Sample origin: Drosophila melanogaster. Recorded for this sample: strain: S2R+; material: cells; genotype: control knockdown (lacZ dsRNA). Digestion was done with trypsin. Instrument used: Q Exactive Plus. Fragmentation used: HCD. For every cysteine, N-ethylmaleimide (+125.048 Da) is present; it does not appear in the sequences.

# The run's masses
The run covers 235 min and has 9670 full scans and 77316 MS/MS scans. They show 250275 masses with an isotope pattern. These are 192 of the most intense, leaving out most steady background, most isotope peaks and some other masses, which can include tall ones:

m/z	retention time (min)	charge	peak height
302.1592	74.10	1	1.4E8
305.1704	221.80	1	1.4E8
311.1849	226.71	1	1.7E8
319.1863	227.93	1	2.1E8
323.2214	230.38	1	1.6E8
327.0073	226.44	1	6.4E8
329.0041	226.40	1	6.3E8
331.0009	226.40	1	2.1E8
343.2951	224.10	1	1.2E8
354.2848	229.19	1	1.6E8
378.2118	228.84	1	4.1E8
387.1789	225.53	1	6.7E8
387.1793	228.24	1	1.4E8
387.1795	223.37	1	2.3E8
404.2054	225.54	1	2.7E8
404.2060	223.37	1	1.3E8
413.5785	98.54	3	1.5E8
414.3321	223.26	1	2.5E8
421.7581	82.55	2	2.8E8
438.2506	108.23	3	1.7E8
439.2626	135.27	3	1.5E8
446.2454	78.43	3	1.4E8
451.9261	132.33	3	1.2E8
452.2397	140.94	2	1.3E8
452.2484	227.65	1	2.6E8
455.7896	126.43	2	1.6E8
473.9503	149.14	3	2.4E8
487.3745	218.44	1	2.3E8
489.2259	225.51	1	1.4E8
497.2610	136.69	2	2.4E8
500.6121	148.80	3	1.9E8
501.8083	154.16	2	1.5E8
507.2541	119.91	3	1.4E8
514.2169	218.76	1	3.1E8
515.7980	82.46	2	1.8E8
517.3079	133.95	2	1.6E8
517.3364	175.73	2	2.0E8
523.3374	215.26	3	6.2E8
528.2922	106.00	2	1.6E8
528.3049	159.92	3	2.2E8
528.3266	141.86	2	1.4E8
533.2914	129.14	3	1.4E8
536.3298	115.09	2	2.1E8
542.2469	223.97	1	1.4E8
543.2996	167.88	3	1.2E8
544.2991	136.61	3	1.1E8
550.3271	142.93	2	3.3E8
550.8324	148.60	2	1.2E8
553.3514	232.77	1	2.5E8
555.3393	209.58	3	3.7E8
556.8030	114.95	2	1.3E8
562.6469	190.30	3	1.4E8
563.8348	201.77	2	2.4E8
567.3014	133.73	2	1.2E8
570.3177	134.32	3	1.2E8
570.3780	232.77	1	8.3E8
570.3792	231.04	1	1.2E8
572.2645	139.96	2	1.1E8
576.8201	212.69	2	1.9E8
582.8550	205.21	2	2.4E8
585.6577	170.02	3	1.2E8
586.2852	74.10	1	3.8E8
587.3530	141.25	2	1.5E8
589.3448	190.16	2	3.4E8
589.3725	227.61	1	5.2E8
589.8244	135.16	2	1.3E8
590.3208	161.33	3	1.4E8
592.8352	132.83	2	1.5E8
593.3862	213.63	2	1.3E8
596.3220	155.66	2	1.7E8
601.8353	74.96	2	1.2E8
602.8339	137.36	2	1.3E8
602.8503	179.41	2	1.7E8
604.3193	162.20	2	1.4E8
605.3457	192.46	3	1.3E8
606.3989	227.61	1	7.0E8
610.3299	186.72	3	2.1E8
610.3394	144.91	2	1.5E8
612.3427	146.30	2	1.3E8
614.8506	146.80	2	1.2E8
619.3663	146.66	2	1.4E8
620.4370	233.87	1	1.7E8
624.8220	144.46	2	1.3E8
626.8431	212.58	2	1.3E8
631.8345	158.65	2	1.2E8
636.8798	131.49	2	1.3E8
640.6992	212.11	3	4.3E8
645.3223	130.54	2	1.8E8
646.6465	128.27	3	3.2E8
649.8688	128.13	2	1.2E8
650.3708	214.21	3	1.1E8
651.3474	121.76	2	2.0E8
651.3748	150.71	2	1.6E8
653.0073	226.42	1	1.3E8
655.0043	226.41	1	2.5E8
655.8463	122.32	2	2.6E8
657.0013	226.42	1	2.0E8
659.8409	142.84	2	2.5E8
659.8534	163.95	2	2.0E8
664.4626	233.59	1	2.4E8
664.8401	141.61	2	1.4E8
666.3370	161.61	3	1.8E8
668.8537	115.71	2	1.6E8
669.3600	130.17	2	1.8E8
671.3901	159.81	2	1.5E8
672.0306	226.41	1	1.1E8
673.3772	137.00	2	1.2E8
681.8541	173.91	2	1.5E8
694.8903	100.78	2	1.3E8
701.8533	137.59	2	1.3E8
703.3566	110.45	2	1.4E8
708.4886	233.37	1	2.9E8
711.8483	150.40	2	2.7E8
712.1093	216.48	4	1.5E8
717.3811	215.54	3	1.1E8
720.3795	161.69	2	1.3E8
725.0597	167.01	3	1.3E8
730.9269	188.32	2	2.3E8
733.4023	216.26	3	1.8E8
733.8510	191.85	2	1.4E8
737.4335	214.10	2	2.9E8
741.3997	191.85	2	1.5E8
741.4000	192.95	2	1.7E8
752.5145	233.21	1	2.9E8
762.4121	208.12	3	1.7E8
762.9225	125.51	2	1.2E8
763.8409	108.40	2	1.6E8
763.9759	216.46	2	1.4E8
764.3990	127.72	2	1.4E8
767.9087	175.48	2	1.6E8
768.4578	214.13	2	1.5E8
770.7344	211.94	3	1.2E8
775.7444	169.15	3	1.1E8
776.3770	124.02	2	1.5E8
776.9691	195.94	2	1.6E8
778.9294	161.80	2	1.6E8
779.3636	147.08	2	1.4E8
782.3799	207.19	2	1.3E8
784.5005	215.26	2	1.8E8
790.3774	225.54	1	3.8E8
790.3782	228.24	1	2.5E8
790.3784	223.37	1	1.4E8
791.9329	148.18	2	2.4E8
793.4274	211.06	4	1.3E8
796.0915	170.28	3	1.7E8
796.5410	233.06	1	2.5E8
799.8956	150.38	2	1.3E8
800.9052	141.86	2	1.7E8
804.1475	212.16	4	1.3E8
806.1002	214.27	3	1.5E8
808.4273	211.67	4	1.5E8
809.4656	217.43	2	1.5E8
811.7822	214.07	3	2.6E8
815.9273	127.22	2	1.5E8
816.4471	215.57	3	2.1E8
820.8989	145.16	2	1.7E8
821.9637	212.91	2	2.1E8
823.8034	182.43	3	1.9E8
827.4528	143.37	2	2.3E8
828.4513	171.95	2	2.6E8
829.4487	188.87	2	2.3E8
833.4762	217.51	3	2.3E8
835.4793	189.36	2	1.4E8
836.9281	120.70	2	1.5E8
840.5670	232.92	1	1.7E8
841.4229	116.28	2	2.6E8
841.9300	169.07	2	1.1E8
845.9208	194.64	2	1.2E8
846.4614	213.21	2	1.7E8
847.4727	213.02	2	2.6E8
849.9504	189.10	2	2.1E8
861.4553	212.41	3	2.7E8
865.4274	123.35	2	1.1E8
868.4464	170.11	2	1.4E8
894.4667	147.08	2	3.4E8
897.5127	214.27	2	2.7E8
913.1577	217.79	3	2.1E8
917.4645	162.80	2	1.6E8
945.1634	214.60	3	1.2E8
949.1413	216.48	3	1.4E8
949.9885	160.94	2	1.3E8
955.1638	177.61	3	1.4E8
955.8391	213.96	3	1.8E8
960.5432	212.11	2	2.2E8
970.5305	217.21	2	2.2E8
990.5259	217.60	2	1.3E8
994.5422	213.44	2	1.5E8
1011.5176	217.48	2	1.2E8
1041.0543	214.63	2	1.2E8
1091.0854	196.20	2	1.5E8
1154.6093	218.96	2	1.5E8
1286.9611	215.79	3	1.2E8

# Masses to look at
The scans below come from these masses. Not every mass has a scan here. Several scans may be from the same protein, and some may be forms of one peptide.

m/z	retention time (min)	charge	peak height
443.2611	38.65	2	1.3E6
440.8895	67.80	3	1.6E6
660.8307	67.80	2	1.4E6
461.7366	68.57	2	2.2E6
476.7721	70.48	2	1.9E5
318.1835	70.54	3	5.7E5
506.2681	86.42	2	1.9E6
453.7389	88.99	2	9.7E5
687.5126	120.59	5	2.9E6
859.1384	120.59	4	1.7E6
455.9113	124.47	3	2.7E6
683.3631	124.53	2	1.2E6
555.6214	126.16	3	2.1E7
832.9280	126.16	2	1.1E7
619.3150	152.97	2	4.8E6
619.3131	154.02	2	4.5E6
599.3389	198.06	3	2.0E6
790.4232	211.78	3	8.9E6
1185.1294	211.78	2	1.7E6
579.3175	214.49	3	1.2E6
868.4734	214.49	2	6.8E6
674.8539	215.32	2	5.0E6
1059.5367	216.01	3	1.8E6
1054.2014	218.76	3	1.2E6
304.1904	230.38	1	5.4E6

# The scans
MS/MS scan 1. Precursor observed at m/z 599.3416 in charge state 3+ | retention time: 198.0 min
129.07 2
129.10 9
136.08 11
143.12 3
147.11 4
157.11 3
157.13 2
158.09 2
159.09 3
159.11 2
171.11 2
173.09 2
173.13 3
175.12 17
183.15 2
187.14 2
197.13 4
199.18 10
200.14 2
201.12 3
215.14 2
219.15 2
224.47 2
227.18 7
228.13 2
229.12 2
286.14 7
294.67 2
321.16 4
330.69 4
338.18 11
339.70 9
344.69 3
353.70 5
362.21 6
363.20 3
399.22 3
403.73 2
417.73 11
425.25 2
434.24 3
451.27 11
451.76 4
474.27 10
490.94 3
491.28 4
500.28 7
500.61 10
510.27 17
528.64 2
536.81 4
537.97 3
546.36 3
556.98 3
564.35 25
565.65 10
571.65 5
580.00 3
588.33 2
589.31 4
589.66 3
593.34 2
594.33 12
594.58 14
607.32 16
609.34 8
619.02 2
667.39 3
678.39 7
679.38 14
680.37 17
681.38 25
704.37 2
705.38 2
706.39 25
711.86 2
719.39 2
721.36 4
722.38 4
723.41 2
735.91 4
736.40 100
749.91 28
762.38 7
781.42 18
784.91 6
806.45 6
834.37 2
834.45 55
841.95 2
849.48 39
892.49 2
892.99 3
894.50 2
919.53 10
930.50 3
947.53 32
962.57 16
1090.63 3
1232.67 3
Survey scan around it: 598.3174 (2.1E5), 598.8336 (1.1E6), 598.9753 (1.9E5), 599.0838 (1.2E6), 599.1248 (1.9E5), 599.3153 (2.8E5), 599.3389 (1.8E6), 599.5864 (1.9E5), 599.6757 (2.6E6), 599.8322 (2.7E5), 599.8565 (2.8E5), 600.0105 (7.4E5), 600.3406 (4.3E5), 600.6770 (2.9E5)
Fragment assignments: [(736.40, "y6"), (834.45, "b7"), (849.48, "y7"), (947.53, "b8"), (564.35, "y4"), (706.39, "b6"), (175.12, "y1"), (607.32, "b5"), (962.57, "y8"), (679.38, "y5"), (338.18, "y2"), (451.27, "y3"), (417.73, "b7²⁺"), (136.08, "imm(Y)"), (199.18, "int(LL-CO)"), (919.53, "a8"), (474.27, "b8²⁺"), (286.14, "int(LGD)"), (678.39, "a6"), (227.18, "int(LL)"), (806.45, "a7"), (353.70, "b6²⁺"), (321.16, "y2-NH3"), (589.31, "b5-H2O"), (536.81, "y9-H2O²⁺"), (344.69, "b6-H2O²⁺"), (201.12, "int(DL-CO)"), (399.22, "int(LLGD)"), (434.24, "y3-NH3"), (157.11, "y1-H2O"), (1232.67, "b11"), (143.12, "int(LG-CO)"), (1090.63, "y9"), (930.50, "b8-NH3"), (171.11, "int(LG)"), (228.13, "int(VQ)"), (229.12, "int(DL)"), (158.09, "y1-NH3"), (425.25, "y7²⁺"), (200.14, "int(VQ-CO)")]
Suggested sequence: IRYSSVQLLGDLLYR
Assignment confidence: 0.99
Protein: Lethal (3) 80Fj, isoform A (l(3)80Fj, Q7PLL6)
Probable second peptide in the scan: RPLPEELQRLEHLTAVFTSR/4 at m/z 598.83, with y3 363.20, y4 510.27, b5 593.34, y5 609.34, y6 680.37, b6 722.38, y7 781.42, y8 894.50

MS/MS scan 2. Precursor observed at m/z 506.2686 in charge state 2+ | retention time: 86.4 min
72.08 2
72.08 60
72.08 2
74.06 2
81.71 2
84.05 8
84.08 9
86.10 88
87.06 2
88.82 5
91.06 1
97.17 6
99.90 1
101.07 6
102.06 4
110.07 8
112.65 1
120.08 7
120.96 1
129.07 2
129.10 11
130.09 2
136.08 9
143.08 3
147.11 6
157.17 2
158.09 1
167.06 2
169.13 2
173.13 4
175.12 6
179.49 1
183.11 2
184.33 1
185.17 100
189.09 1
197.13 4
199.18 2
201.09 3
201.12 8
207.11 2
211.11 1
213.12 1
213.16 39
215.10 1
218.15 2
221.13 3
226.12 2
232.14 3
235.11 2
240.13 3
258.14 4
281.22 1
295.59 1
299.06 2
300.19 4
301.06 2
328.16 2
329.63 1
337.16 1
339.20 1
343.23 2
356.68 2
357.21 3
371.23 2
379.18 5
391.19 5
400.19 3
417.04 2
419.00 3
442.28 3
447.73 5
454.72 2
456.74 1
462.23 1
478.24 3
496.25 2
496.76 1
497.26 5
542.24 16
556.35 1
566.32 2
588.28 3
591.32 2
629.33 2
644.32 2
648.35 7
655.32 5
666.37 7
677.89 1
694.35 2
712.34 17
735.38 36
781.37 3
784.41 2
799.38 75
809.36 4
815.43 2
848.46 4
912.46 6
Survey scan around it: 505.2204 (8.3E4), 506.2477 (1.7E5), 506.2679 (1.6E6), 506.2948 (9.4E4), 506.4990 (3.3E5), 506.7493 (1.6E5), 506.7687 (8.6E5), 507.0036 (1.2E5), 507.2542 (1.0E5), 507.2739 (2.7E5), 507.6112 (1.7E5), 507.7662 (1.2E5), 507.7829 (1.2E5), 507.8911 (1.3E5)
Fragment assignments: [(185.17, "a2"), (86.10, "imm(L/I)"), (799.38, "y7"), (72.08, "imm(V)"), (213.16, "b2"), (735.38, "y7-CH4SO"), (712.34, "y6"), (542.24, "y4"), (136.08, "imm(Y)"), (201.12, "int(LS)"), (648.35, "y6-CH4SO"), (912.46, "y8"), (175.12, "y1"), (497.26, "precursor-H2O²⁺"), (447.73, "y8-H2O²⁺"), (379.18, "y3"), (391.19, "y7-H2O²⁺"), (655.32, "y5"), (258.14, "int(LSG)"), (848.46, "y8-CH4SO"), (173.13, "int(LS-CO)"), (300.19, "b3"), (240.13, "int(LSG-H2O)"), (357.21, "b4"), (781.37, "y7-H2O"), (400.19, "y7²⁺"), (232.14, "y2"), (478.24, "y4-CH4SO"), (356.68, "y6²⁺"), (591.32, "y5-CH4SO"), (371.23, "int(LSGL)"), (183.11, "int(LS-H2O)"), (328.16, "y5²⁺"), (456.74, "y8²⁺"), (339.20, "b4-H2O"), (158.09, "y1-NH3")]
Suggested sequence: VLSGLYM[+15.9949]GR
Assignment confidence: 0.99
Protein: Lethal (3) 80Fj, isoform A (l(3)80Fj, Q7PLL6)

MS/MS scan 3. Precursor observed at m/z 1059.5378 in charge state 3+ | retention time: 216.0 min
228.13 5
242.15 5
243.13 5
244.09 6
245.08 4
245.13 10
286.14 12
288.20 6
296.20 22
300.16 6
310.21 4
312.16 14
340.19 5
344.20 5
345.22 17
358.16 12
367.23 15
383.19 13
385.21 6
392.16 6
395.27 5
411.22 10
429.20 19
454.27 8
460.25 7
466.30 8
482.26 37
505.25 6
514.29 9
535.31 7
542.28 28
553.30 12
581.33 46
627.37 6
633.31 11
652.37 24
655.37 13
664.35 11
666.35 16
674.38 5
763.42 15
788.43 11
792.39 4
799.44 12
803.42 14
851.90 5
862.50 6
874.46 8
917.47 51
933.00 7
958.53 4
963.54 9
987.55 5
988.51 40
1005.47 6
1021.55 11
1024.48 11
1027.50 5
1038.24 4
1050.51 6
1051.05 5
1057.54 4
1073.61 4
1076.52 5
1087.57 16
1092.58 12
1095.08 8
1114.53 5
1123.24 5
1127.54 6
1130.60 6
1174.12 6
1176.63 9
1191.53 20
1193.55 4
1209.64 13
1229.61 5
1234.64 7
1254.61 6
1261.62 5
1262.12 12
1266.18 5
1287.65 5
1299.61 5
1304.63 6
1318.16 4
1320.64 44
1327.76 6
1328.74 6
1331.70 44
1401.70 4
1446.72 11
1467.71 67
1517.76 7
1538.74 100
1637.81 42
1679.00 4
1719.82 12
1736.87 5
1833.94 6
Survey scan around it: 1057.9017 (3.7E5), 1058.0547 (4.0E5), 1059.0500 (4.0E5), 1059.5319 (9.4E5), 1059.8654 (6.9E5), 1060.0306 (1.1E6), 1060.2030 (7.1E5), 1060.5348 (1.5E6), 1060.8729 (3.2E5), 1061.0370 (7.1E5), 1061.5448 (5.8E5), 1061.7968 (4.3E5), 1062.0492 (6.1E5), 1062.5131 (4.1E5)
Fragment assignments: [(917.47, "y8"), (1331.70, "y12"), (988.51, "y9"), (542.28, "b5"), (429.20, "b4"), (345.22, "y3"), (666.35, "y12²⁺"), (1087.57, "y10"), (655.37, "b6"), (1262.12, "y23²⁺+i"), (286.14, "int(LDG)"), (358.16, "int(LDE)"), (1719.82, "y16"), (788.43, "y7"), (1446.72, "y13"), (633.31, "int(PFM[+15.9949]LQ)"), (514.29, "a5"), (1517.76, "y14"), (1234.64, "y11"), (460.25, "y4"), (300.16, "b3"), (505.25, "int(LPFM[+15.9949])"), (392.16, "int(PFM[+15.9949])"), (288.20, "y2"), (627.37, "a6"), (1229.61, "y23-CH4SO²⁺"), (1261.62, "y23²⁺"), (344.20, "int(PFV)"), (851.90, "y16-NH3²⁺"), (674.38, "y6"), (1318.16, "y24²⁺")]
Suggested sequence: ALDEILPFM[+15.9949]LQGLSDADPFVAENTLDGLR
Assignment confidence: 0.90
Protein: Lethal (3) 80Fj, isoform A (l(3)80Fj, Q7PLL6)

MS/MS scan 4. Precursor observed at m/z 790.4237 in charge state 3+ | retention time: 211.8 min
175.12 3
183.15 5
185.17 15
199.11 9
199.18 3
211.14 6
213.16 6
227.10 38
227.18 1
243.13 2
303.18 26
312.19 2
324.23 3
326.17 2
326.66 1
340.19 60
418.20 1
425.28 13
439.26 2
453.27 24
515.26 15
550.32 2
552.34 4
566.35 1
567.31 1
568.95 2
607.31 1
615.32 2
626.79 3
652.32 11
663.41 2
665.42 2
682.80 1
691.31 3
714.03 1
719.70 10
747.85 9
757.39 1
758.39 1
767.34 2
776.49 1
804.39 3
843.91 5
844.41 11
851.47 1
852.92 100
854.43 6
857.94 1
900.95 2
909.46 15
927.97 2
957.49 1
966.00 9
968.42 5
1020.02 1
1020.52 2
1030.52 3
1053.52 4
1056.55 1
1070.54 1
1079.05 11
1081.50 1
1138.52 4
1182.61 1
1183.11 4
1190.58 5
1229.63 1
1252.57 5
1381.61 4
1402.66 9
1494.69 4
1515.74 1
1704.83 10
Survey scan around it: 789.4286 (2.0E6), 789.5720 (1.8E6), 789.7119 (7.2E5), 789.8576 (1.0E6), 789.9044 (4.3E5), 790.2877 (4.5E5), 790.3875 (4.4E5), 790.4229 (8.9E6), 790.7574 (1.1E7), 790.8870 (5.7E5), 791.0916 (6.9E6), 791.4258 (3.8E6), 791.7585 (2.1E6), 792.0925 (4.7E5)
Fragment assignments: [(852.92, "y15²⁺"), (340.19, "int(LPE)"), (227.10, "int(PE)"), (303.18, "y2"), (453.27, "int(LPEI)"), (515.26, "y4"), (909.46, "y16²⁺"), (185.17, "a2"), (652.32, "y5"), (844.41, "y15-NH3²⁺"), (1079.05, "y19²⁺"), (719.70, "y19³⁺"), (1704.83, "y15"), (747.85, "y13²⁺"), (199.11, "int(PE-CO)"), (966.00, "y17²⁺"), (211.14, "int(LP)"), (213.16, "b2"), (1252.57, "y11"), (968.42, "y8"), (183.15, "int(LP-CO)"), (843.91, "y15-H2O²⁺"), (1381.61, "y12"), (1138.52, "y10"), (1494.69, "y13"), (552.34, "b5"), (1030.52, "y18²⁺"), (324.23, "int(IIP)"), (175.12, "y1"), (626.79, "y11²⁺"), (691.31, "y12²⁺"), (804.39, "y14²⁺"), (199.18, "int(II-CO)"), (663.41, "int(PEIIPI)"), (550.32, "int(PEIIP)"), (900.95, "y16-NH3²⁺"), (243.13, "int(EI)"), (439.26, "b4"), (665.42, "b6"), (767.34, "y6"), (1070.54, "y19-NH3²⁺"), (567.31, "int(PILEN)"), (957.49, "y17-NH3²⁺"), (1081.50, "y9"), (227.18, "int(II)"), (418.20, "y3"), (326.66, "y5²⁺"), (682.80, "y12-NH3²⁺")]
Suggested sequence: VLPEIIPILENGLNSDHPDQR
Assignment confidence: 0.99
Protein: Lethal (3) 80Fj, isoform A (l(3)80Fj, Q7PLL6)

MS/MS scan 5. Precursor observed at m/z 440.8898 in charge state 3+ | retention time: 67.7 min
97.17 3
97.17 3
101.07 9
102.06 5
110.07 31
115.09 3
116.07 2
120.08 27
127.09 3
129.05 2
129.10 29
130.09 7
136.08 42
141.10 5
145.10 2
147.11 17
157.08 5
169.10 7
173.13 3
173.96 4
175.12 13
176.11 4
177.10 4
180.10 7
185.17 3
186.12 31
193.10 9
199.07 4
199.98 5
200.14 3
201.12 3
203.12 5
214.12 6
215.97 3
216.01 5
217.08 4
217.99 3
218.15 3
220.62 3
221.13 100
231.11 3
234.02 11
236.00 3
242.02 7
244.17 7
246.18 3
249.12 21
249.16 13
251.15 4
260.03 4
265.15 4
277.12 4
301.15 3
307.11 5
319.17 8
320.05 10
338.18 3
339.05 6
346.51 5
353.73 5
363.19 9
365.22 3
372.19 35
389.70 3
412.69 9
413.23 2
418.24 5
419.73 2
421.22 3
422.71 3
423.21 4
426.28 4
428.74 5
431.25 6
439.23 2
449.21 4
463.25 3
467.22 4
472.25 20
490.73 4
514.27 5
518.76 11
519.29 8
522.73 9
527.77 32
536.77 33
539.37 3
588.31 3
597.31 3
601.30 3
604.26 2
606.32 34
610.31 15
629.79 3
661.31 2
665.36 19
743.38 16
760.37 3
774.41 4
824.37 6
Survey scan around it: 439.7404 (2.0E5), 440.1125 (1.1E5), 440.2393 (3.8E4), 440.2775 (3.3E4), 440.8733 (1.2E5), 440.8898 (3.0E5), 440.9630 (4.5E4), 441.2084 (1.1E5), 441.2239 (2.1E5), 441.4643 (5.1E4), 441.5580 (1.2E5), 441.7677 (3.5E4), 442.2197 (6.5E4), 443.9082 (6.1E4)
Fragment assignments: [(221.13, "a2"), (372.19, "y7²⁺"), (606.32, "y6"), (536.77, "y10²⁺"), (527.77, "y10-H2O²⁺"), (110.07, "imm(H)"), (120.08, "imm(F)"), (249.12, "b2"), (472.25, "y9²⁺"), (743.38, "y7"), (610.31, "y11²⁺"), (175.12, "y1"), (363.19, "y7-H2O²⁺"), (319.17, "y3"), (519.29, "y5"), (428.74, "y8²⁺"), (102.06, "imm(E)"), (418.24, "y4"), (277.12, "int(FE)"), (217.08, "int(ES)"), (467.22, "int(ESLH)"), (199.07, "int(ES-H2O)"), (251.15, "int(LH)"), (201.12, "int(SL)"), (601.30, "y11-H2O²⁺"), (173.13, "int(SL-CO)"), (463.25, "y9-H2O²⁺"), (588.31, "y6-H2O"), (231.11, "b2-H2O"), (338.18, "int(SLH)"), (439.23, "int(LHST)"), (419.73, "y8-H2O²⁺")]
Suggested sequence: TFESLHSTVGSR
Assignment confidence: 0.99
Protein: Lethal (3) 80Fj, isoform A (l(3)80Fj, Q7PLL6)

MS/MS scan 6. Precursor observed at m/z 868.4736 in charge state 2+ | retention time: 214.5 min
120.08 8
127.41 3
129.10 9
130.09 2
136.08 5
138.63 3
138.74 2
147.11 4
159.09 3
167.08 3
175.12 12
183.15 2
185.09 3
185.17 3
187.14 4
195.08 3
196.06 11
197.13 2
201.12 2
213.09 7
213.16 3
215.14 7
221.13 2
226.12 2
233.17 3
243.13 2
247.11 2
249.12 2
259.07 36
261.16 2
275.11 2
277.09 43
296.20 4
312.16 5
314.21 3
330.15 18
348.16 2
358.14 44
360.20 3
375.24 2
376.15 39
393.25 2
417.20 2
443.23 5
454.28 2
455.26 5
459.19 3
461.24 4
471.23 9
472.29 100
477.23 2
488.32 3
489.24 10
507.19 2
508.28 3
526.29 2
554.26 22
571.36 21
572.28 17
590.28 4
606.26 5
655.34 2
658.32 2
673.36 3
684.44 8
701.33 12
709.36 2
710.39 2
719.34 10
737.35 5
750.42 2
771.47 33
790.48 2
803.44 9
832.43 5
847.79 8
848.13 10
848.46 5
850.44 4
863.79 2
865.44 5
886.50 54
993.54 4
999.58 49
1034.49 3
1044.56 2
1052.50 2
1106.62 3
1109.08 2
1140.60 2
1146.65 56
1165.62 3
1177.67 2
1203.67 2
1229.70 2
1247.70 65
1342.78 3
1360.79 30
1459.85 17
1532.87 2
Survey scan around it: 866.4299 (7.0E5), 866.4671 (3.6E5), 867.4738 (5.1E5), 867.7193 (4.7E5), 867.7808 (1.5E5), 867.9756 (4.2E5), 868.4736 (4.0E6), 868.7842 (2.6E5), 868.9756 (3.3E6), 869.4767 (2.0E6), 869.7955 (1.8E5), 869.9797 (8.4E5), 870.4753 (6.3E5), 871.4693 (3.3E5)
Fragment assignments: [(472.29, "y4"), (1247.70, "y11"), (1146.65, "y10"), (886.50, "y8"), (999.58, "y9"), (358.14, "b3-H2O"), (277.09, "b2"), (376.15, "b3"), (259.07, "b2-H2O"), (771.47, "y7"), (1360.79, "y12"), (571.36, "y5"), (1459.85, "y13"), (572.28, "b5-H2O"), (175.12, "y1"), (489.24, "b4"), (719.34, "b6-H2O"), (471.23, "b4-H2O"), (120.08, "imm(F)"), (684.44, "y6"), (215.14, "int(LT)"), (213.09, "b2-CH4SO"), (455.26, "y4-NH3"), (737.35, "b6"), (312.16, "b3-CH4SO"), (832.43, "b7-H2O"), (461.24, "a4"), (187.14, "int(LT-CO)"), (296.20, "int(VLT-H2O)"), (850.44, "b7"), (590.28, "b5"), (185.17, "int(VL-CO)"), (314.21, "int(VLT)"), (360.20, "int(M[+15.9949]VL)"), (213.16, "int(VL)"), (1342.78, "y12-H2O"), (233.17, "int(FI-CO)"), (1034.49, "b9-H2O"), (673.36, "b6-CH4SO"), (454.28, "y4-H2O"), (247.11, "int(M[+15.9949]V)"), (201.12, "int(SL)"), (197.13, "int(VP)"), (375.24, "y3"), (249.12, "int(TF)"), (348.16, "a3"), (526.29, "b5-CH4SO"), (477.23, "int(TFID)"), (261.16, "int(FI)"), (709.36, "a6"), (221.13, "int(TF-CO)"), (1052.50, "b9")]
Suggested sequence: EM[+15.9949]VLTFIDSLVPTVR
Assignment confidence: 0.90
Protein: Lethal (3) 80Fj, isoform A (l(3)80Fj, Q7PLL6)

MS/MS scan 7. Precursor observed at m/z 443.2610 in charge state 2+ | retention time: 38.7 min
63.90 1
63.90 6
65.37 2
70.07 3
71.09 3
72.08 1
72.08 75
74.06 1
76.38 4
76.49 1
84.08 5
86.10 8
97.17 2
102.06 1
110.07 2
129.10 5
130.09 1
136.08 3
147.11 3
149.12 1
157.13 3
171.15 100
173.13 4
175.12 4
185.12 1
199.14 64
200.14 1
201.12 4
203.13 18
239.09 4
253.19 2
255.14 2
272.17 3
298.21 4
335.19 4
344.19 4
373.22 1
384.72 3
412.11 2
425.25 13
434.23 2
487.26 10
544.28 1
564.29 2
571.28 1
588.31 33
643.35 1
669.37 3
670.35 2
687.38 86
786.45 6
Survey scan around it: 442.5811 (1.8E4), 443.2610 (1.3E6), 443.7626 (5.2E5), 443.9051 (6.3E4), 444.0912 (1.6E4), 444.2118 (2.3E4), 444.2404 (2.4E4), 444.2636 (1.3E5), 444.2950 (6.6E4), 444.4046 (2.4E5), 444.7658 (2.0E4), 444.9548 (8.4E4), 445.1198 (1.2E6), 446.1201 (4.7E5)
Fragment assignments: [(171.15, "a2"), (687.38, "y6"), (72.08, "imm(V)"), (199.14, "b2"), (588.31, "y5"), (487.26, "y4"), (786.45, "y7"), (335.19, "y6-H2O²⁺"), (298.21, "b3"), (344.19, "y6²⁺"), (175.12, "y1"), (173.13, "int(VT-CO)"), (201.12, "int(VT)"), (384.72, "y7-H2O²⁺"), (669.37, "y6-H2O"), (70.07, "imm(P)"), (272.17, "y2"), (255.14, "y2-NH3"), (670.35, "y6-NH3"), (571.28, "y5-NH3"), (373.22, "y3"), (74.06, "imm(T)")]
Suggested sequence: VVVTNTPR
Assignment confidence: 0.99
Protein: Lethal (3) 80Fj, isoform A (l(3)80Fj, Q7PLL6)

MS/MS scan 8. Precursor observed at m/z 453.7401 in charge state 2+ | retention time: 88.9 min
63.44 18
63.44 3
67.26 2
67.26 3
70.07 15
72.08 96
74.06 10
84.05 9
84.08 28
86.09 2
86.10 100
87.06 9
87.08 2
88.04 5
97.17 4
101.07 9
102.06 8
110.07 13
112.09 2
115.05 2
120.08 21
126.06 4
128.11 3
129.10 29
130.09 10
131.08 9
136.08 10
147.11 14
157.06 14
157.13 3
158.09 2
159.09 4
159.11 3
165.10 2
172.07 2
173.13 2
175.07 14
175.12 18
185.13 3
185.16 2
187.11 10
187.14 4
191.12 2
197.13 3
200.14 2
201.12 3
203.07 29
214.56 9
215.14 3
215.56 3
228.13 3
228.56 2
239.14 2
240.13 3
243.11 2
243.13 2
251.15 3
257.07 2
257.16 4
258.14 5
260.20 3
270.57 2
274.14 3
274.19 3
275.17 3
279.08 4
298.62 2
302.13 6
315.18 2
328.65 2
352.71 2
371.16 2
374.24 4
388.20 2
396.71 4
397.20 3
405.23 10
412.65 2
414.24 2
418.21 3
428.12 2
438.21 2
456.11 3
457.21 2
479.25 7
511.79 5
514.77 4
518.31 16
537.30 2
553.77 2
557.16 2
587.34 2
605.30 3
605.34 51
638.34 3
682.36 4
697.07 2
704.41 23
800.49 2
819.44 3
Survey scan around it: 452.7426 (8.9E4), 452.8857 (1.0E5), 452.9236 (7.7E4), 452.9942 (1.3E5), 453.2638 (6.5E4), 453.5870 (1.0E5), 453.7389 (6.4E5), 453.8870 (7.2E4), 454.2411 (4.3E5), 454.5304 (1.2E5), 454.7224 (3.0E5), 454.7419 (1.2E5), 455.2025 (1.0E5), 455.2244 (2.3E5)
Fragment assignments: [(86.10, "imm(L/I)"), (72.08, "imm(V)"), (605.34, "y5"), (203.07, "b2"), (704.41, "y6"), (175.12, "y1"), (518.31, "y4"), (175.07, "a2"), (405.23, "y3"), (187.11, "int(VS)"), (302.13, "b3"), (88.04, "imm(D)"), (257.16, "y2-NH3"), (251.15, "y4-NH3²⁺"), (274.19, "y2"), (201.12, "int(SL)"), (159.11, "int(VS-CO)"), (819.44, "y7"), (274.14, "a3"), (173.13, "int(SL-CO)"), (587.34, "y5-H2O"), (112.09, "imm(R-NH3)"), (158.09, "y1-NH3"), (371.16, "b4-H2O"), (352.71, "y6²⁺"), (388.20, "y3-NH3")]
Suggested sequence: SDVSLMVR
Assignment confidence: 0.99
Protein: Lethal (3) 80Fj, isoform A (l(3)80Fj, Q7PLL6)

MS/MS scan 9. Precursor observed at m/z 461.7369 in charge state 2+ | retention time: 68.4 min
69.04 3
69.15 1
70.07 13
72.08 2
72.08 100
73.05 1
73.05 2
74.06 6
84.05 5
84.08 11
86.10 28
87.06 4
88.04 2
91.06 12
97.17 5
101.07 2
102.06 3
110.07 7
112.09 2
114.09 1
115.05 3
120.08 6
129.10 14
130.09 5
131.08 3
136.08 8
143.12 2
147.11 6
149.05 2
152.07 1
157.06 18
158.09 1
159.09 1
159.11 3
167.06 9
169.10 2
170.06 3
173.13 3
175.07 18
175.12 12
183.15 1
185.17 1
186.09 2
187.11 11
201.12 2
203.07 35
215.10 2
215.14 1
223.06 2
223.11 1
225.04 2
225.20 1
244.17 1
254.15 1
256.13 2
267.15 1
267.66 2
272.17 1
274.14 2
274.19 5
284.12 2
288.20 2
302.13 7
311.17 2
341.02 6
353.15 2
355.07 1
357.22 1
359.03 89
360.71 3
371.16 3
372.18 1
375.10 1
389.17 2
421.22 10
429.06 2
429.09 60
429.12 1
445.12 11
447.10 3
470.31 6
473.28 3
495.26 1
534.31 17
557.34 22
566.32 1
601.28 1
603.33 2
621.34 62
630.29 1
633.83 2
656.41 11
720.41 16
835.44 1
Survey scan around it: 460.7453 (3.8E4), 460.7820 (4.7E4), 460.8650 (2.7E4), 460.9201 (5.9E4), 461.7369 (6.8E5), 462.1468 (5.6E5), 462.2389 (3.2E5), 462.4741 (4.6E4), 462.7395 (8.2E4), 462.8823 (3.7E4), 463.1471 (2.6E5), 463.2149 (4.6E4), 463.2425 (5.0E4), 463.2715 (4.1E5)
Against scan 8, the neutral mass is about 15.99 Da heavier. Shared peaks include that scan's b2, b3, y1 and y2. Shifted by that mass, divided by the ion's charge: scan 8's y3 to 421.22, y4 to 534.31, y5 to 621.34, y6 to 720.41, y6²⁺ to 360.71.
Fragment assignments: [(72.08, "imm(V)"), (621.34, "y5"), (203.07, "b2"), (86.10, "imm(L/I)"), (557.34, "y5-CH4SO"), (175.07, "a2"), (534.31, "y4"), (720.41, "y6"), (175.12, "y1"), (187.11, "int(VS)"), (656.41, "y6-CH4SO"), (421.22, "y3"), (302.13, "b3"), (470.31, "y4-CH4SO"), (274.19, "y2"), (360.71, "y6²⁺"), (371.16, "b4-H2O"), (173.13, "int(SL-CO)"), (159.11, "int(VS-CO)"), (201.12, "int(SL)"), (274.14, "a3"), (284.12, "b3-H2O"), (215.10, "int(DV)"), (267.66, "y4²⁺"), (389.17, "b4"), (88.04, "imm(D)"), (603.33, "y5-H2O"), (311.17, "y5²⁺"), (169.10, "int(VS-H2O)"), (112.09, "imm(R-NH3)"), (158.09, "y1-NH3"), (357.22, "y3-CH4SO"), (835.44, "y7")]
Suggested sequence: SDVSLM[+15.9949]VR
Assignment confidence: 0.99
Protein: Lethal (3) 80Fj, isoform A (l(3)80Fj, Q7PLL6)

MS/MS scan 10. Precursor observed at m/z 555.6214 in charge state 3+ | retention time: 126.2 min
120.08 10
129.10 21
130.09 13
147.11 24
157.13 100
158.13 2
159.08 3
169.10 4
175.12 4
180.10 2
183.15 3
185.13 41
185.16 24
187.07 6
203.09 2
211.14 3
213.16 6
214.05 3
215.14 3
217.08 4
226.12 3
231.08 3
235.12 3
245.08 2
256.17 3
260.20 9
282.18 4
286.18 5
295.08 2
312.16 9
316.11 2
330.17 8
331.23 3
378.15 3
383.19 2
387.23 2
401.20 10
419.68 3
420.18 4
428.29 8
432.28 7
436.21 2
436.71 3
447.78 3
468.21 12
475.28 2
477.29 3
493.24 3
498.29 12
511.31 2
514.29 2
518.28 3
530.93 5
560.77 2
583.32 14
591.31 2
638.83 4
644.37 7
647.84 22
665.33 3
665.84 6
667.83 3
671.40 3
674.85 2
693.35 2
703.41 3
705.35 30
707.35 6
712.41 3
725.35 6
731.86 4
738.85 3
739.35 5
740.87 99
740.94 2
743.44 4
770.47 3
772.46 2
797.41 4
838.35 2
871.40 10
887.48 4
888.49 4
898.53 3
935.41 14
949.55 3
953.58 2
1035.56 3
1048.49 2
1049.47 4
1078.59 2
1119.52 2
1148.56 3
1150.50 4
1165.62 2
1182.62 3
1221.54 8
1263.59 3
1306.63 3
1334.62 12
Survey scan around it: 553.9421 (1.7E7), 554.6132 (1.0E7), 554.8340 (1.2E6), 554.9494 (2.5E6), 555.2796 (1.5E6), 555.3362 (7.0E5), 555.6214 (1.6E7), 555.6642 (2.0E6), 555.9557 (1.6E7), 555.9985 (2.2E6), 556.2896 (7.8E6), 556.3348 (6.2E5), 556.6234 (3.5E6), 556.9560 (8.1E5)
Fragment assignments: [(157.13, "a2"), (740.87, "y13²⁺"), (185.13, "b2"), (705.35, "y12²⁺"), (147.11, "y1"), (647.84, "y11²⁺"), (129.10, "y1-H2O"), (583.32, "y10²⁺"), (130.09, "y1-NH3"), (1334.62, "b12"), (120.08, "imm(F)"), (401.20, "int(DTAL)"), (260.20, "y2"), (432.28, "y4"), (187.07, "int(AD)"), (286.18, "int(TAL)"), (731.86, "y13-H2O²⁺"), (217.08, "int(ES)"), (638.83, "y11-H2O²⁺"), (797.41, "y14²⁺"), (331.23, "y3"), (256.17, "b3"), (949.55, "y8"), (703.41, "y6"), (159.08, "int(AD-CO)"), (1306.63, "a12"), (1165.62, "y10"), (316.11, "int(ADE)"), (1078.59, "y9"), (475.28, "y8²⁺"), (245.08, "int(DE)")]
Suggested sequence: ALADESEFVRDTALK
Assignment confidence: 0.99
Protein: Lethal (3) 80Fj, isoform A (l(3)80Fj, Q7PLL6)
Probable second peptide in the scan: VLDTLALPHYM[+15.9949]SER/3 at m/z 554.28, with y1 175.12, b2 213.16, y6 838.35, y7 935.41, y8 1048.49, y9 1119.52

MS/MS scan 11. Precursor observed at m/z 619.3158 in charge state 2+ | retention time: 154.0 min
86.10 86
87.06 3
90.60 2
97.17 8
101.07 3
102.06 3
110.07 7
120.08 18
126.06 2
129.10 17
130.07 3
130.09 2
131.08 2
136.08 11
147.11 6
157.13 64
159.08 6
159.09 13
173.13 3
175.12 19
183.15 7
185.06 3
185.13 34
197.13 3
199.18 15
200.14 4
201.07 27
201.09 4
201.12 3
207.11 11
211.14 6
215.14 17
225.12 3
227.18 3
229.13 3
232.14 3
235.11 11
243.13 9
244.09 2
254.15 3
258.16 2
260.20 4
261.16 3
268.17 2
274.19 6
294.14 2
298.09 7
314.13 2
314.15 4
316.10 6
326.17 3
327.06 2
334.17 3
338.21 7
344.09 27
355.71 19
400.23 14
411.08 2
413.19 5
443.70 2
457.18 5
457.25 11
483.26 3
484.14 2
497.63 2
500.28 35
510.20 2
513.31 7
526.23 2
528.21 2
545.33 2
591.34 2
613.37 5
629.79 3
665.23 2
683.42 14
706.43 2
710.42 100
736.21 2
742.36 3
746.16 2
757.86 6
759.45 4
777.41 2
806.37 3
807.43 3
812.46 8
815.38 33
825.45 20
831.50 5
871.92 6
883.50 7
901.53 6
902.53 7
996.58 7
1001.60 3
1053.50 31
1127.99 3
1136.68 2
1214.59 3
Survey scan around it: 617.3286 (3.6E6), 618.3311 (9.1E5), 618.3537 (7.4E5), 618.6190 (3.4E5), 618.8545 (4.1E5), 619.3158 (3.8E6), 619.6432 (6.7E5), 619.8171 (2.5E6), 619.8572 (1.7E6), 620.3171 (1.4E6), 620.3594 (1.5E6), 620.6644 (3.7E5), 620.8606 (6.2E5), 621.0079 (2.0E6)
Fragment assignments: [(710.42, "y6"), (86.10, "imm(L/I)"), (157.13, "a2"), (500.28, "y4"), (185.13, "b2"), (1053.50, "y8"), (344.09, "int(CD)"), (825.45, "y7"), (355.71, "y6²⁺"), (175.12, "y1"), (183.15, "int(PL-CO)"), (274.19, "y2"), (211.14, "int(PL)"), (316.10, "int(CD-CO)"), (413.19, "b3"), (613.37, "y5"), (457.18, "int(LCD)"), (483.26, "y4-NH3"), (326.17, "int(DPL)"), (102.06, "imm(E)"), (807.43, "y7-H2O"), (528.21, "b4"), (510.20, "b4-H2O")]
Suggested sequence: ALCDPLPEVR
Assignment confidence: 0.99
Protein: Lethal (3) 80Fj, isoform A (l(3)80Fj, Q7PLL6)

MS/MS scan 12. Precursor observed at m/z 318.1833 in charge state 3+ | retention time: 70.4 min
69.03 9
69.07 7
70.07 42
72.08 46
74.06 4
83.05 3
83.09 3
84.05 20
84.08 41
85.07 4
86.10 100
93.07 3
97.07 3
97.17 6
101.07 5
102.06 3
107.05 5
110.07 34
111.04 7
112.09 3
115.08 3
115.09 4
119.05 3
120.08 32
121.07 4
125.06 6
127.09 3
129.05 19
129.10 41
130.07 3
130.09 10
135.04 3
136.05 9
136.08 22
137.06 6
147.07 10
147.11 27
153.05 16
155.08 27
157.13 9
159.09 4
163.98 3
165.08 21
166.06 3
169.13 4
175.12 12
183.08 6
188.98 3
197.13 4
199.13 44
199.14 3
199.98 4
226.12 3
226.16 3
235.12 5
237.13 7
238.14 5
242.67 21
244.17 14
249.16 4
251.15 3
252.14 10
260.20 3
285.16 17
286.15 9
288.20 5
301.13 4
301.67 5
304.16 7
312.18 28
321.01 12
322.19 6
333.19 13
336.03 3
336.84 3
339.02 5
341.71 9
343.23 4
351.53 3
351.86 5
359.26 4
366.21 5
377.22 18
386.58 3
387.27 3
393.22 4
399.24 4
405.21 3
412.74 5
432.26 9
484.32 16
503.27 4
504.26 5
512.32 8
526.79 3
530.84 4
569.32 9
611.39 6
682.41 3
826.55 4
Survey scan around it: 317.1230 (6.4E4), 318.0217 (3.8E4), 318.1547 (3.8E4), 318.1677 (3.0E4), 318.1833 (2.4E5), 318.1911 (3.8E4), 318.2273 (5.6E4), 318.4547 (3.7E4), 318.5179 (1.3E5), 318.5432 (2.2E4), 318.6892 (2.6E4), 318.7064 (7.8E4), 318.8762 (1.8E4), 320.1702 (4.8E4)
Fragment assignments: [(86.10, "imm(L/I)"), (72.08, "imm(V)"), (84.08, "imm(K-NH3)"), (129.10, "y1-H2O"), (110.07, "imm(H)"), (312.18, "precursor-H2O³⁺"), (147.11, "y1"), (84.05, "imm(Q-NH3)"), (377.22, "y6²⁺"), (285.16, "y4²⁺"), (333.19, "y2"), (130.09, "y1-NH3"), (252.14, "b5-H2O²⁺"), (341.71, "y5²⁺"), (569.32, "y4"), (432.26, "y3"), (183.08, "b2-NH3"), (322.19, "int(ALH)"), (366.21, "b4-H2O"), (412.74, "y7²⁺"), (504.26, "b5-NH3"), (301.67, "b6-H2O²⁺"), (101.07, "a1"), (74.06, "y1²⁺"), (393.22, "int(AALH)"), (159.09, "imm(W)"), (503.27, "b5-H2O"), (682.41, "y5")]
Suggested sequence: QAALHVWK
Assignment confidence: 0.99
Protein: Lethal (3) 80Fj, isoform A (l(3)80Fj, Q7PLL6)

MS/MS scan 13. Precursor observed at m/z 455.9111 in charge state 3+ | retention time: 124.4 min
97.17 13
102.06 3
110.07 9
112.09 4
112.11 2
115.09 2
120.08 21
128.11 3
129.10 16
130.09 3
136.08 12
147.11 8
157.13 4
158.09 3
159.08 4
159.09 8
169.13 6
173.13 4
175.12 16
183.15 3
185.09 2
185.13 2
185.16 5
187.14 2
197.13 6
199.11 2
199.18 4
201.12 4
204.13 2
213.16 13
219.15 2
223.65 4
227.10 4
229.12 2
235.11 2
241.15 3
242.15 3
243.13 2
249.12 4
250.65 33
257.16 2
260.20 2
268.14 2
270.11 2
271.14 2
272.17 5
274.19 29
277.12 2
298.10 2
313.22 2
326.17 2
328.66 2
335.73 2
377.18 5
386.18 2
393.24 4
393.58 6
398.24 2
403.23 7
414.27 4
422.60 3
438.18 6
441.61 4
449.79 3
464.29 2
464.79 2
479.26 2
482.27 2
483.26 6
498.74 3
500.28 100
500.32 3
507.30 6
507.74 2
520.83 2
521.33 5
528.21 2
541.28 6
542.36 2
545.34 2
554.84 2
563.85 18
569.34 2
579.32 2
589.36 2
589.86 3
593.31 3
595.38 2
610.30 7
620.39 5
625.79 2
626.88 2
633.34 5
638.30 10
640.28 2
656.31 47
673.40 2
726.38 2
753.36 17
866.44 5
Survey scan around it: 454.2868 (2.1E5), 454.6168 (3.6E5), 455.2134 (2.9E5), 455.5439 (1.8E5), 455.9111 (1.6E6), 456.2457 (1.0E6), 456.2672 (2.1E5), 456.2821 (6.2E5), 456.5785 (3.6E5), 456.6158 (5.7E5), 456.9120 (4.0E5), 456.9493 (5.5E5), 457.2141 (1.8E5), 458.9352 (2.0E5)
Relative to scan 11, this peptide measures about 128.09 Da heavier. Recurring here: that scan's y1, y2 and y4. Shifted by that mass: scan 11's b2 to 313.22 (b3 here), b3 to 541.28 (b4 here), b4 to 656.31 (b5 here).
Fragment assignments: [(500.28, "y4"), (656.31, "b5"), (250.65, "y4²⁺"), (274.19, "y2"), (753.36, "b6"), (175.12, "y1"), (638.30, "b5-H2O"), (403.23, "y3"), (541.28, "b4"), (483.26, "y4-NH3"), (377.18, "b6²⁺"), (866.44, "b7"), (227.10, "int(PE)"), (157.13, "int(AL-CO)"), (201.12, "int(EV-CO)"), (112.09, "imm(R-NH3)"), (158.09, "y1-NH3"), (102.06, "imm(E)"), (271.14, "b4²⁺"), (257.16, "y2-NH3"), (328.66, "b5²⁺"), (229.12, "int(EV)"), (326.17, "int(DPL)"), (199.11, "int(PE-CO)"), (528.21, "int(ALCD)"), (313.22, "b3"), (185.13, "int(AL)"), (482.27, "y4-H2O")]
Suggested sequence: KALCDPLPEVR
Assignment confidence: 0.99
Protein: Lethal (3) 80Fj, isoform A (l(3)80Fj, Q7PLL6)

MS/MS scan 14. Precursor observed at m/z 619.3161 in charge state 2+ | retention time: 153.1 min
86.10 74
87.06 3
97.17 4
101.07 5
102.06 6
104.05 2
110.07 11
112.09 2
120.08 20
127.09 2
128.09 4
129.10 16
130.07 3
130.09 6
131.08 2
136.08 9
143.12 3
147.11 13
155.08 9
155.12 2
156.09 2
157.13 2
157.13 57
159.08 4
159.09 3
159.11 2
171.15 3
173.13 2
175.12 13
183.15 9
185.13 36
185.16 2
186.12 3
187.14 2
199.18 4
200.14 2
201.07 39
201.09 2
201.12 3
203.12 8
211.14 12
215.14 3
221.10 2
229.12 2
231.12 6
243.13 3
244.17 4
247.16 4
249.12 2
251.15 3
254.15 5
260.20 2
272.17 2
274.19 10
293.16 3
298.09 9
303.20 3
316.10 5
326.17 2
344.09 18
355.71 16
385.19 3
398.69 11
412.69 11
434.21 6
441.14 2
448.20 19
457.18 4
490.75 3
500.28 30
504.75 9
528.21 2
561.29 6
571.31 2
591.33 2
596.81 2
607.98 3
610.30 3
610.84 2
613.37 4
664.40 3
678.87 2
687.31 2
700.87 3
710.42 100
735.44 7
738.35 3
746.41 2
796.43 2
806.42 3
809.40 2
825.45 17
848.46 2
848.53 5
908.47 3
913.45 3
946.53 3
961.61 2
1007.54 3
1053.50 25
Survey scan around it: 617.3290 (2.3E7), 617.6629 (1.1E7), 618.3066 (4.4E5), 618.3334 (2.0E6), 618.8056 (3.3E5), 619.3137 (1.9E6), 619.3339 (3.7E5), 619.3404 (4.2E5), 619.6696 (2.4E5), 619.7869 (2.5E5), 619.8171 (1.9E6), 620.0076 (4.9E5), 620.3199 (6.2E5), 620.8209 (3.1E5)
The same precursor as scan 11. Recurring here: that scan's y1, y2, y4, y5, y6, y6²⁺, y7 and y8.
Fragment assignments: [(710.42, "y6"), (86.10, "imm(L/I)"), (157.13, "a2"), (185.13, "b2"), (500.28, "y4"), (1053.50, "y8"), (344.09, "int(CD)"), (825.45, "y7"), (355.71, "y6²⁺"), (175.12, "y1"), (211.14, "int(PL)"), (274.19, "y2"), (183.15, "int(PL-CO)"), (102.06, "imm(E)"), (316.10, "int(CD-CO)"), (457.18, "int(LCD)"), (613.37, "y5"), (610.30, "precursor-H2O²⁺"), (385.19, "a3"), (201.12, "int(EV-CO)"), (738.35, "b6"), (229.12, "int(EV)"), (528.21, "b4"), (441.14, "int(CDP)"), (326.17, "int(DPL)"), (112.09, "imm(R-NH3)")]
Suggested sequence: ALCDPLPEVR
Assignment confidence: 0.99
Protein: Lethal (3) 80Fj, isoform A (l(3)80Fj, Q7PLL6)

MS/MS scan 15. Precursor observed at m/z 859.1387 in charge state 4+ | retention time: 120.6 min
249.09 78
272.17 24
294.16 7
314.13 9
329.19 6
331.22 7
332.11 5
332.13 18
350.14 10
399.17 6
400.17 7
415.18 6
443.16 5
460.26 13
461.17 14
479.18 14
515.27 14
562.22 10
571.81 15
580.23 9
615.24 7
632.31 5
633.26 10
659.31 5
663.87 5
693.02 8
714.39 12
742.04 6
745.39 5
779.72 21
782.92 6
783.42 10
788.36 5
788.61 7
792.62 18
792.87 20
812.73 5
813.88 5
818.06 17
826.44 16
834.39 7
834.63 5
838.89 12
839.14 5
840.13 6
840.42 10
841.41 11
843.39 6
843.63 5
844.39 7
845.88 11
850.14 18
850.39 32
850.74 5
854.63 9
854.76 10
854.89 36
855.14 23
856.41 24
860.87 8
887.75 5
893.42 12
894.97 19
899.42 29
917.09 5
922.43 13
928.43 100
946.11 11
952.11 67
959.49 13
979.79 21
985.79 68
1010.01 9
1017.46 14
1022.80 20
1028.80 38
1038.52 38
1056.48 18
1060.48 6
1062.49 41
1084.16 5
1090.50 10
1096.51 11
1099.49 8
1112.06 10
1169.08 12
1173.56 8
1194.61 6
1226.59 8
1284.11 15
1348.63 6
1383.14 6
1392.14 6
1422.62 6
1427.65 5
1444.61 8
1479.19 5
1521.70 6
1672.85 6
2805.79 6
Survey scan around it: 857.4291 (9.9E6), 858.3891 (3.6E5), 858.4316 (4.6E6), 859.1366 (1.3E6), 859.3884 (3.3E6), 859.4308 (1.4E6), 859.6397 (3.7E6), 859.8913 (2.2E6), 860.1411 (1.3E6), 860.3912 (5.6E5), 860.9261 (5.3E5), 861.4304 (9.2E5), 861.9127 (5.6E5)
Fragment assignments: [(928.43, "y24³⁺"), (249.09, "b2"), (985.79, "y26³⁺"), (952.11, "y25³⁺"), (1062.49, "y28³⁺"), (1038.52, "y18²⁺"), (1028.80, "y27³⁺"), (854.89, "precursor-NH3⁴⁺"), (899.42, "y23³⁺"), (856.41, "y22³⁺"), (855.14, "precursor-NH3⁴⁺+i"), (779.72, "y20³⁺"), (894.97, "y15²⁺"), (332.13, "b3-H2O"), (818.06, "y21³⁺"), (826.44, "y14²⁺"), (571.81, "y9²⁺"), (1284.11, "y22²⁺"), (515.27, "y8²⁺"), (479.18, "b4"), (461.17, "b4-H2O"), (959.49, "y16²⁺"), (460.26, "y3"), (714.39, "y12²⁺"), (1169.08, "y20²⁺"), (1112.06, "y19²⁺"), (350.14, "b3"), (633.26, "b6-H2O"), (783.42, "y13²⁺+i"), (562.22, "b5-H2O"), (854.63, "precursor-H2O⁴⁺"), (1010.01, "y17²⁺"), (580.23, "b5"), (1226.59, "y21²⁺"), (331.22, "y2"), (415.18, "b4-CH4SO"), (1348.63, "y23²⁺"), (1383.14, "y24-H2O²⁺"), (1392.14, "y24²⁺"), (782.92, "y13²⁺"), (632.31, "y5"), (745.39, "y6"), (663.87, "y11²⁺"), (1427.65, "y25²⁺"), (332.11, "int(SED)")]
Suggested sequence: M[+15.9949]TTETASEDDNFGTEHSHTAIIHFLGDERR
Assignment confidence: 0.99
Protein: Lethal (3) 80Fj, isoform A (l(3)80Fj, Q7PLL6)

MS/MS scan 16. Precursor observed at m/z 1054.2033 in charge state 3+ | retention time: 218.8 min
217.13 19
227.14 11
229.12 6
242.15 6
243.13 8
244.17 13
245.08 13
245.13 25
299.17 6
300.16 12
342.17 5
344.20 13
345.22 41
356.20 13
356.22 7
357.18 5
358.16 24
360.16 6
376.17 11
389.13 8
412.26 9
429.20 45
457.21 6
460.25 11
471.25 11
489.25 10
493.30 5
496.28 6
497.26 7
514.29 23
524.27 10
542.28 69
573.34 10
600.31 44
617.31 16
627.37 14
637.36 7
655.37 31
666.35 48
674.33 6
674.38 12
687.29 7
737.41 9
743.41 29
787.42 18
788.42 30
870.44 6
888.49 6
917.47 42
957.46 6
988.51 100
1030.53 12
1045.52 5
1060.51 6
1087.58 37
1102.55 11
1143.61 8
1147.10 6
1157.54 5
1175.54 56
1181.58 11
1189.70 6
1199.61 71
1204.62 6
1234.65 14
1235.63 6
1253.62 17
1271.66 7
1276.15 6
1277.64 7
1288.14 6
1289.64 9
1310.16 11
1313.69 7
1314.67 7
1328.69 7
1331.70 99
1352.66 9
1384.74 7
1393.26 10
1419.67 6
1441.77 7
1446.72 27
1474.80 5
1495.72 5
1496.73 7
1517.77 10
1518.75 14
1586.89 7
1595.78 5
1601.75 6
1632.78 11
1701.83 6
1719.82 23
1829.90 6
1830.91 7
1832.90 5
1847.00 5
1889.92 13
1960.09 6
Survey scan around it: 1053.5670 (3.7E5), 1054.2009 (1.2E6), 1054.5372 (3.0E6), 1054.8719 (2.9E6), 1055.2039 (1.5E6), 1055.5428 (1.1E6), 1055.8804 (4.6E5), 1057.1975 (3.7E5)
Against scan 3, the neutral mass is about 16.00 Da lighter. Recurring here: scan 3's y9, y10, y11, y12, y12²⁺, y13, y14 and y16. Shifted by that mass, divided by the ion's charge: scan 3's y23²⁺ to 1253.62, y24²⁺ to 1310.16.
Fragment assignments: [(988.51, "y9"), (1331.70, "y12"), (542.28, "b5"), (666.35, "y12²⁺"), (429.20, "b4"), (917.47, "y8"), (345.22, "y3"), (1087.58, "y10"), (655.37, "b6"), (788.42, "y7"), (1446.72, "y13"), (245.13, "int(PF)"), (358.16, "int(LDE)"), (1719.82, "y16"), (514.29, "a5"), (217.13, "int(PF-CO)"), (1253.62, "y23²⁺"), (617.31, "int(PFMLQ)"), (627.37, "a6"), (1234.65, "y11"), (344.20, "int(PFV)"), (1889.92, "y18"), (245.08, "int(DE)"), (300.16, "b3"), (674.38, "y6"), (1030.53, "b9"), (460.25, "y4"), (1632.78, "y15"), (1310.16, "y24²⁺"), (376.17, "int(PFM)"), (471.25, "int(LDEI)"), (524.27, "b5-H2O"), (1517.77, "y14"), (489.25, "int(LPFM)"), (573.34, "y5"), (412.26, "int(LQGL)"), (389.13, "int(SDAD)"), (1143.61, "b10"), (243.13, "int(EI)"), (1271.66, "b11"), (1830.91, "b17+i"), (1328.69, "b12"), (1314.67, "y12-NH3"), (1313.69, "y12-H2O"), (356.22, "int(EIL)"), (1441.77, "b13"), (637.36, "b6-H2O"), (674.33, "int(PFMLQG)"), (299.17, "int(LQG)"), (242.15, "int(LQ)"), (1829.90, "b17"), (360.16, "int(DPF)"), (229.12, "int(LD)"), (1832.90, "y17")]
Suggested sequence: ALDEILPFMLQGLSDADPFVAENTLDGLR
Assignment confidence: 0.99
Protein: Lethal (3) 80Fj, isoform A (l(3)80Fj, Q7PLL6)

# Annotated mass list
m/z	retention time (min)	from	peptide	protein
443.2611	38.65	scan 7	VVVTNTPR	l(3)80Fj
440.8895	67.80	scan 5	TFESLHSTVGSR	l(3)80Fj
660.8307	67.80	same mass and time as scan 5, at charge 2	TFESLHSTVGSR	l(3)80Fj
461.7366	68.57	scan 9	SDVSLM[+15.9949]VR	l(3)80Fj
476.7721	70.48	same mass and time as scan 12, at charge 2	QAALHVWK	l(3)80Fj
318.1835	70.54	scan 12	QAALHVWK	l(3)80Fj
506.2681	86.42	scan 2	VLSGLYM[+15.9949]GR	l(3)80Fj
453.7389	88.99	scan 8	SDVSLMVR	l(3)80Fj
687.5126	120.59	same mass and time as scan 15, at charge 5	M[+15.9949]TTETASEDDNFGTEHSHTAIIHFLGDERR	l(3)80Fj
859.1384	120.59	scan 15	M[+15.9949]TTETASEDDNFGTEHSHTAIIHFLGDERR	l(3)80Fj
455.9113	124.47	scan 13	KALCDPLPEVR	l(3)80Fj
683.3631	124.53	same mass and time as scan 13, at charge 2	KALCDPLPEVR	l(3)80Fj
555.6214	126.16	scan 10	ALADESEFVRDTALK	l(3)80Fj
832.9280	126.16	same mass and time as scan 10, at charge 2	ALADESEFVRDTALK	l(3)80Fj
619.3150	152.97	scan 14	ALCDPLPEVR	l(3)80Fj
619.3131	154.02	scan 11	ALCDPLPEVR	l(3)80Fj
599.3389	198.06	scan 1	IRYSSVQLLGDLLYR	l(3)80Fj
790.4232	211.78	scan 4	VLPEIIPILENGLNSDHPDQR	l(3)80Fj
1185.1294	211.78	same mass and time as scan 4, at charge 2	VLPEIIPILENGLNSDHPDQR	l(3)80Fj
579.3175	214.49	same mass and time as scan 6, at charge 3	EM[+15.9949]VLTFIDSLVPTVR	l(3)80Fj
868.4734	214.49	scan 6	EM[+15.9949]VLTFIDSLVPTVR	l(3)80Fj
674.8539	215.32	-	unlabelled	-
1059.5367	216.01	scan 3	ALDEILPFM[+15.9949]LQGLSDADPFVAENTLDGLR	l(3)80Fj
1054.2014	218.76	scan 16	ALDEILPFMLQGLSDADPFVAENTLDGLR	l(3)80Fj
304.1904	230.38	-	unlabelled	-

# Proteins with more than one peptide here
- Scans 1, 2, 3, 4, 5, 6, 7, 8, 9, 10, 11, 12, 13, 14, 15 and 16: 13 peptides of Lethal (3) 80Fj, isoform A (l(3)80Fj, Q7PLL6). These scans cover residues 1743-1757, 1789-1803, 1811-1840, 1843-1875, 1918-1938, 1955-1980 and 1986-2026 of its 2630 residues.